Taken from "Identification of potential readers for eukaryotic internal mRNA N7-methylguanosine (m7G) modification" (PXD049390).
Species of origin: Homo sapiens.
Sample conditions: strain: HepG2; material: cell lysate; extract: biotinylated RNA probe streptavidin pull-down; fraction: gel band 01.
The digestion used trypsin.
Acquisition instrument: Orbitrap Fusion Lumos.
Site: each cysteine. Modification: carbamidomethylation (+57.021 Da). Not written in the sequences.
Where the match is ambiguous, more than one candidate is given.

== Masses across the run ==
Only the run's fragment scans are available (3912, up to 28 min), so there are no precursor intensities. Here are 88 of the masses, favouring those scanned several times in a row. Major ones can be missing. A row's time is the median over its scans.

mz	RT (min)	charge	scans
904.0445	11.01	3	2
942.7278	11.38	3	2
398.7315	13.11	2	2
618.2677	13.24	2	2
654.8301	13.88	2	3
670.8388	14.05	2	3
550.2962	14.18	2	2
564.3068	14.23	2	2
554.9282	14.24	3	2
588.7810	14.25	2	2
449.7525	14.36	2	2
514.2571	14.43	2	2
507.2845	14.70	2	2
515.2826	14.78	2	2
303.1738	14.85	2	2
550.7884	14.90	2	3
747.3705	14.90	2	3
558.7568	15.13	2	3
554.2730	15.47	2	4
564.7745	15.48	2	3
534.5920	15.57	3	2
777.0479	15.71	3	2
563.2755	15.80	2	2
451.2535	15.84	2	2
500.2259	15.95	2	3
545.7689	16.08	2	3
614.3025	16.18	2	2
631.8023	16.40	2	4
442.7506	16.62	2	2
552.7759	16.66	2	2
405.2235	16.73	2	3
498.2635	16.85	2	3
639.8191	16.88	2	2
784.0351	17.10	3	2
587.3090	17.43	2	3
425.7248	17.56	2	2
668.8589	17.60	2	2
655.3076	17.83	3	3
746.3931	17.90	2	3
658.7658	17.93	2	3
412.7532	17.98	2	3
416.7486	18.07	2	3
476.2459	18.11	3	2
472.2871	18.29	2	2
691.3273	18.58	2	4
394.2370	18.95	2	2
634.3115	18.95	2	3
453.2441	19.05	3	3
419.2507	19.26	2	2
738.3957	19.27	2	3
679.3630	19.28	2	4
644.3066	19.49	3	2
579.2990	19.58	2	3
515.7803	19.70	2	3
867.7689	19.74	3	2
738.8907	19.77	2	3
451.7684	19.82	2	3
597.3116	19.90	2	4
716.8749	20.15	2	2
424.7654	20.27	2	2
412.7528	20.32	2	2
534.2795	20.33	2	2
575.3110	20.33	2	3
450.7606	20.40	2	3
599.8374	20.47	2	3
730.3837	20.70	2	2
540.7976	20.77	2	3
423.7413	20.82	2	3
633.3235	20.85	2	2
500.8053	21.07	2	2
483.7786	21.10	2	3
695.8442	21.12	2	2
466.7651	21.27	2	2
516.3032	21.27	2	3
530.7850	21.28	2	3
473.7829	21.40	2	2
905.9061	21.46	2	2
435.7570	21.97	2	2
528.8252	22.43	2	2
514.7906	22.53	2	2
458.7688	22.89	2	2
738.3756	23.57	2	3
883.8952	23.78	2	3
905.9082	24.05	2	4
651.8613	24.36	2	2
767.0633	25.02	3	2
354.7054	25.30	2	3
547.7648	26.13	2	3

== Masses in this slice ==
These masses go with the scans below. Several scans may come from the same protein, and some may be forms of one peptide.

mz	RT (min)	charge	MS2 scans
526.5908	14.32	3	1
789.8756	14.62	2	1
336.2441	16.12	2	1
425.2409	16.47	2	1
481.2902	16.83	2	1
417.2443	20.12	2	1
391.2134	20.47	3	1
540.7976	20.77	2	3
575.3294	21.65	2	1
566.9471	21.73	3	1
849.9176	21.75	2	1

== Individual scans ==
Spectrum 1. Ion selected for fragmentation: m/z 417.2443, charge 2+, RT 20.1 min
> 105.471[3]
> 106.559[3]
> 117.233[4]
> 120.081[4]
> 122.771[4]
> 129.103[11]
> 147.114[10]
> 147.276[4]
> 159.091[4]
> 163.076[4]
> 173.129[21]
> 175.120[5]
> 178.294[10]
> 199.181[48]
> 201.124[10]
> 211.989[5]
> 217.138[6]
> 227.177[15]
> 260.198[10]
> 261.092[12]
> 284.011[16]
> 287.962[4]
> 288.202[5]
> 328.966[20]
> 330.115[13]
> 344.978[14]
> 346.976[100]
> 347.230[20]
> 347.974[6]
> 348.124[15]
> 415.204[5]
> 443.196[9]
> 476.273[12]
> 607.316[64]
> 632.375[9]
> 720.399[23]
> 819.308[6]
Top candidate: LLMESIK
Certainty: 0.99
Protein: DNA-directed RNA polymerase I subunit RPA1 (POLR1A, O95602)
Explained peaks: y5 = 607.32, a2 = 199.18, y6 = 720.40, y3 = 347.23, MES internal = 348.12, b2 = 227.18, MES-H2O internal = 330.12, y4 = 476.27, y1-H2O = 129.10, y1 = 147.11, y2 = 260.20

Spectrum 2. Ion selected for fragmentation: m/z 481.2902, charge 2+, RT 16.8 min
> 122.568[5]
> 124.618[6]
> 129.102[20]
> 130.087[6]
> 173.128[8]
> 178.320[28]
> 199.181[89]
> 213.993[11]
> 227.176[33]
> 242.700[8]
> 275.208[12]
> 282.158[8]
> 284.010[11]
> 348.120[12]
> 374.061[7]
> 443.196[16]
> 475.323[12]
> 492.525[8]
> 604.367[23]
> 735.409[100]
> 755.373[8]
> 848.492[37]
Compared with scan 1, the neutral mass is about 128.09 Da heavier. Shared peaks include that scan's b2. Moved by the same mass: that scan's y1 to 275.21 (y2 here), y3 to 475.32 (y4 here), y4 to 604.37 (y5 here), y5 to 735.41 (y6 here), y6 to 848.49 (y7 here).
Top candidate: LLMESIKK
Certainty: 0.99
Protein: DNA-directed RNA polymerase I subunit RPA1 (POLR1A, O95602)
Explained peaks: y6 = 735.41, a2 = 199.18, y7 = 848.49, b2 = 227.18, y5 = 604.37, y1-H2O = 129.10, y4 = 475.32, y2 = 275.21, MES internal = 348.12, y1-NH3 = 130.09

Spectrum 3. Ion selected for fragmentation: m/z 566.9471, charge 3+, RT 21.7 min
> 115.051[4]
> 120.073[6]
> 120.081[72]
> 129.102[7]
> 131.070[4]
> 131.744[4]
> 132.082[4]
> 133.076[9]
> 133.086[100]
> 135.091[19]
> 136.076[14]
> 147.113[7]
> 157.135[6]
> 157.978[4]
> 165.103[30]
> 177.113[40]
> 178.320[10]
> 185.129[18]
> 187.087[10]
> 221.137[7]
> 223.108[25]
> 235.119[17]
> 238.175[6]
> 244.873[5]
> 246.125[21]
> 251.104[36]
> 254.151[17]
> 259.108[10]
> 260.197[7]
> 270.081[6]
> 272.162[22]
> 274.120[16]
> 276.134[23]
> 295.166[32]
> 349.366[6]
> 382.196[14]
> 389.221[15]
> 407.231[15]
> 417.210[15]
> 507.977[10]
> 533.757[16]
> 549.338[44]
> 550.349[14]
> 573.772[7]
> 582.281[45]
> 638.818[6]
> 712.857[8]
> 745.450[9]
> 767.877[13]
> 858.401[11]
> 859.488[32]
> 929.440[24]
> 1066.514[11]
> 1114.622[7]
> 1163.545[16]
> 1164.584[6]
Top candidate: FQFLPHAYYQQEK
Certainty: 0.99
Protein: DNA-directed RNA polymerase I subunit RPA1 (POLR1A, O95602)
Explained peaks: immonium F = 120.08, y9^2 = 582.28, y7 = 929.44, b2 = 276.13, y8^2 = 533.76, y9 = 1163.55, QFL internal = 389.22, immonium Y = 136.08, y12-NH3^2 = 767.88, y6 = 858.40, y8 = 1066.51, b2-NH3 = 259.11, y1-H2O = 129.10, y9-NH3^2 = 573.77, y1 = 147.11, y10^2 = 638.82

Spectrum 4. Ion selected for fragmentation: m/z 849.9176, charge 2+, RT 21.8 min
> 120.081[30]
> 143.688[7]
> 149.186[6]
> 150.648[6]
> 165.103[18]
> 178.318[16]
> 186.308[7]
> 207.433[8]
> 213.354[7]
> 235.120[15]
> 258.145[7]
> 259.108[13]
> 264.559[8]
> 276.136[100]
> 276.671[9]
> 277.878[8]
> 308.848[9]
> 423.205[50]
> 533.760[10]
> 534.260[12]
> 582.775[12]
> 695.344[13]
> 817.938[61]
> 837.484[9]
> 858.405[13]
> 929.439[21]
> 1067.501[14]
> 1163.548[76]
Same neutral mass as scan 3, in a different charge state and at about the same time. Shared peaks include scan 3's b2, y6, y7, y8^2 and y9.
Top candidate: FQFLPHAYYQQEK
Certainty: 0.99
Protein: DNA-directed RNA polymerase I subunit RPA1 (POLR1A, O95602)
Explained peaks: b2 = 276.14, y9 = 1163.55, b3 = 423.21, immonium F = 120.08, y7 = 929.44, PH internal = 235.12, b2-NH3 = 259.11, y6 = 858.41, y5 = 695.34, y8^2 13C = 534.26, y8^2 = 533.76, y2-H2O = 258.15

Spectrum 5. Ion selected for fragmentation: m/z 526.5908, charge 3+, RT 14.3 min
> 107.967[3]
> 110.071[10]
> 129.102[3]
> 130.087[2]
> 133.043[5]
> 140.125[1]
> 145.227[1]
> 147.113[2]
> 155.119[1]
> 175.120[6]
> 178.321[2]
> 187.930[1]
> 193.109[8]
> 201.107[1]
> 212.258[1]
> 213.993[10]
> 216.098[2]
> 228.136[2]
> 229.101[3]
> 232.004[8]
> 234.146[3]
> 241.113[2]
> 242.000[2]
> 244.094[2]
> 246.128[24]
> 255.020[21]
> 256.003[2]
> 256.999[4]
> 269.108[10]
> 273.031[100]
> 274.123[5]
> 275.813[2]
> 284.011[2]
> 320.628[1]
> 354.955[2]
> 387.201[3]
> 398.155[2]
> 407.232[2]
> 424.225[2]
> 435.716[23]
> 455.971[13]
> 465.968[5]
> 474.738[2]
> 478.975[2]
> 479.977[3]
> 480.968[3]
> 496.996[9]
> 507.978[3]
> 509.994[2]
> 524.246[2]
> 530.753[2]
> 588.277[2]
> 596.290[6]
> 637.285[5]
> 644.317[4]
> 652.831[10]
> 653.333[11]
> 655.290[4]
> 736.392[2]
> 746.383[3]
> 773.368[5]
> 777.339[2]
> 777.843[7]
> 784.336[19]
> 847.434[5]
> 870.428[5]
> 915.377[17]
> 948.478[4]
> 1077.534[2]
Top candidate: CLLNETTNNKNEK
Certainty: 0.99
Protein: DNA-directed RNA polymerase I subunit RPA1 (POLR1A, O95602)
Explained peaks: a2 = 246.13, y11^2 13C = 653.33, y11^2 = 652.83, y10^2 = 596.29, y7 = 847.43, a1 = 133.04, b2 = 274.12, y8 = 948.48, y11-NH3^2 = 644.32, b3 = 387.20, y6 = 746.38, y1-H2O = 129.10, y1 = 147.11, y9 = 1077.53, y1-NH3 = 130.09, y7^2 = 424.23, y9-NH3^2 = 530.75, y8^2 = 474.74
Looks chimeric with: HMEMYADR (2+, m/z 526.72): y1 = 175.12, b2 = 269.11, y4 = 524.25, y5 = 655.29, y6 = 784.34, y7 = 915.38

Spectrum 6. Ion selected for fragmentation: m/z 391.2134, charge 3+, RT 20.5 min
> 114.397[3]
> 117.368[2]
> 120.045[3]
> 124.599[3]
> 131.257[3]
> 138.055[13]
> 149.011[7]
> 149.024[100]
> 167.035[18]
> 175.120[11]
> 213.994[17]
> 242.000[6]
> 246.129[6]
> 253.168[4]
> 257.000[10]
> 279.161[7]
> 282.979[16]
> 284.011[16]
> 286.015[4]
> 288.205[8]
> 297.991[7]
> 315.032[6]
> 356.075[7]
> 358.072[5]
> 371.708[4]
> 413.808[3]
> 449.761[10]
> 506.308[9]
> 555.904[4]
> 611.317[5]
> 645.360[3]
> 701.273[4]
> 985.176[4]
Top candidate: CLRPEDILR
Certainty: 0.99
Protein: DNA-directed RNA polymerase I subunit RPA1 (POLR1A, O95602)
Explained peaks: y1 = 175.12, y7^2 = 449.76, y8^2 = 506.31, y2 = 288.21, a2 = 246.13, y6^2 = 371.71, y5 = 645.36

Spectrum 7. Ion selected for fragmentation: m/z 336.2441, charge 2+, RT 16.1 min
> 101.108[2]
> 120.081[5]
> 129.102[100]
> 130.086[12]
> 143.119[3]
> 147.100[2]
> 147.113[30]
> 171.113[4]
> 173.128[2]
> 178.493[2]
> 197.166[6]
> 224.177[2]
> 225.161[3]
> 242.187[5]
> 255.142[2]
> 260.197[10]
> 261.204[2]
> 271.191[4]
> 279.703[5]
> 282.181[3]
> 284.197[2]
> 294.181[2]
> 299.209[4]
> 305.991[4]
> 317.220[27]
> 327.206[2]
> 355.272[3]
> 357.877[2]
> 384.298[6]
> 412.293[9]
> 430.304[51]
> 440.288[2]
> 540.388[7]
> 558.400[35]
Top candidate: unassigned

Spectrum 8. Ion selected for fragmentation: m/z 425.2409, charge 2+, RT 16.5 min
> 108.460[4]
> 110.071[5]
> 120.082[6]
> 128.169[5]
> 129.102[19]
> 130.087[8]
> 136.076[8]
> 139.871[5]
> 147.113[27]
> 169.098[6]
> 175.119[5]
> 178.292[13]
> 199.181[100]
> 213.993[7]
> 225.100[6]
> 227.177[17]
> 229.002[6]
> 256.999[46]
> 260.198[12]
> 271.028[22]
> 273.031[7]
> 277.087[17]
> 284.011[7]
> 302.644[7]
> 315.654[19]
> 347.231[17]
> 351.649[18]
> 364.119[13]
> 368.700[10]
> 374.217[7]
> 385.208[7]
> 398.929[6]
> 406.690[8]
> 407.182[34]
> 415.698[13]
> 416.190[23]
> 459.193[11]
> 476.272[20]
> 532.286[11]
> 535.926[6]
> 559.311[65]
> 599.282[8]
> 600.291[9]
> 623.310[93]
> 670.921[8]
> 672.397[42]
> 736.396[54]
Compared with scan 1, this peptide measures about 15.99 Da heavier. Recurring here: that scan's b2, y1, y2, y3 and y4. Moved by the same mass: scan 1's y5 to 623.31, y6 to 736.40.
Top candidate: LLM[Oxidation]ESIK
Certainty: 0.99
Protein: DNA-directed RNA polymerase I subunit RPA1 (POLR1A, O95602)
Explained peaks: a2 = 199.18, y5 = 623.31, y5-CH4SO = 559.31, y6 = 736.40, y6-CH4SO = 672.40, y1 = 147.11, y4 = 476.27, y1-H2O = 129.10, b2 = 227.18, M[Oxidation]E internal = 277.09, y3 = 347.23, M[Oxidation]ES internal = 364.12, y2 = 260.20, y6^2 = 368.70, y1-NH3 = 130.09, b3 = 374.22

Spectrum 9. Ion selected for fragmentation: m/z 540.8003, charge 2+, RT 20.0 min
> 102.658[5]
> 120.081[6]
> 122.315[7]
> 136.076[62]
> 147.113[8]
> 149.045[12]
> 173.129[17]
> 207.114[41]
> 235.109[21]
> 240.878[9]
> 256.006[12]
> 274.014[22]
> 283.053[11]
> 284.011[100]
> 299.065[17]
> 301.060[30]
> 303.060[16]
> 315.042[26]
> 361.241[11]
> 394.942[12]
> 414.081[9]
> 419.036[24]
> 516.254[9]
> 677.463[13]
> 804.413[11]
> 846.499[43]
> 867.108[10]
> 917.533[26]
Top candidate: YAGDVTILTK
Certainty: 0.90
Protein: E3 ubiquitin-protein ligase TTC3 (TTC3, P53804)
Explained peaks: immonium Y = 136.08, y8 = 846.50, a2 = 207.11, y9 = 917.53, b2 = 235.11, y1 = 147.11

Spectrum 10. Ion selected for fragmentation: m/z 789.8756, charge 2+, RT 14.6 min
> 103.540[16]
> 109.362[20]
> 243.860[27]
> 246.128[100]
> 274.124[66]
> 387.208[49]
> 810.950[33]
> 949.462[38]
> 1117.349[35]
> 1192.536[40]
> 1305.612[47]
Top candidate: CLLNETTN[Deamidated]NKNEK
Certainty: 0.30
Alternative assignments: CLLNETTNN[Deamidated]KNEK (prob. 0.30); CLLNETTNNKN[Deamidated]EK (prob. 0.15)
The peaks do not settle the modification site.
Protein: DNA-directed RNA polymerase I subunit RPA1 (POLR1A, O95602), if the peptide is right
Explained peaks, assuming the first: a2 = 246.13, b2 = 274.12, b3 = 387.21, y11 = 1305.61, y10 = 1192.54, y8 = 949.46

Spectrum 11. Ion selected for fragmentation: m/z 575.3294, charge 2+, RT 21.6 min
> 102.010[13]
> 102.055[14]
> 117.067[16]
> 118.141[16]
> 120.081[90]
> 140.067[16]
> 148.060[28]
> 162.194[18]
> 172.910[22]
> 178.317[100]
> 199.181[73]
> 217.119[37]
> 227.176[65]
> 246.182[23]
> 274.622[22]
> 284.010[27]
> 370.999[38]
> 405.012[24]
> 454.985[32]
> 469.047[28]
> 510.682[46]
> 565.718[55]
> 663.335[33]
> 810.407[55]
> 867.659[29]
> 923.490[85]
Top candidate: IIIFSSGGEVK
Certainty: 0.90
Protein: E3 ubiquitin-protein ligase TTC3 (TTC3, P53804)
Explained peaks: immonium F = 120.08, y9 = 923.49, a2 = 199.18, b2 = 227.18, y8 = 810.41, y7 = 663.34, y2 = 246.18, immonium E = 102.06

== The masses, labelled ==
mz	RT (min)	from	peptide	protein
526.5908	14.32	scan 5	CLLNETTNNKNEK	POLR1A
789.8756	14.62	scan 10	CLLNETTN[Deamidated]NKNEK (only a guess)	POLR1A, if the peptide is right
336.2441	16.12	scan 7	unknown	-
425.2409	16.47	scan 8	LLM[Oxidation]ESIK	POLR1A
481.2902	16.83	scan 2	LLMESIKK	POLR1A
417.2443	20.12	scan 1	LLMESIK	POLR1A
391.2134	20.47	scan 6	CLRPEDILR	POLR1A
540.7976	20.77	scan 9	YAGDVTILTK	TTC3
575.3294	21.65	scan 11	IIIFSSGGEVK	TTC3
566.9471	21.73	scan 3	FQFLPHAYYQQEK	POLR1A
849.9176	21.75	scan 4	FQFLPHAYYQQEK	POLR1A

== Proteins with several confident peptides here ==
- Scans 1, 2, 3, 4, 5, 6 and 8: 5 peptides of DNA-directed RNA polymerase I subunit RPA1 (POLR1A, O95602). These scans cover residues 1319-1340, 1349-1356 and 1562-1574 of its 1720 residues. Scan 10 may belong here too.
- Scans 9 and 11: 2 peptides of E3 ubiquitin-protein ligase TTC3 (TTC3, P53804). These scans cover residues 174-183 and 725-735 of its 2025 residues.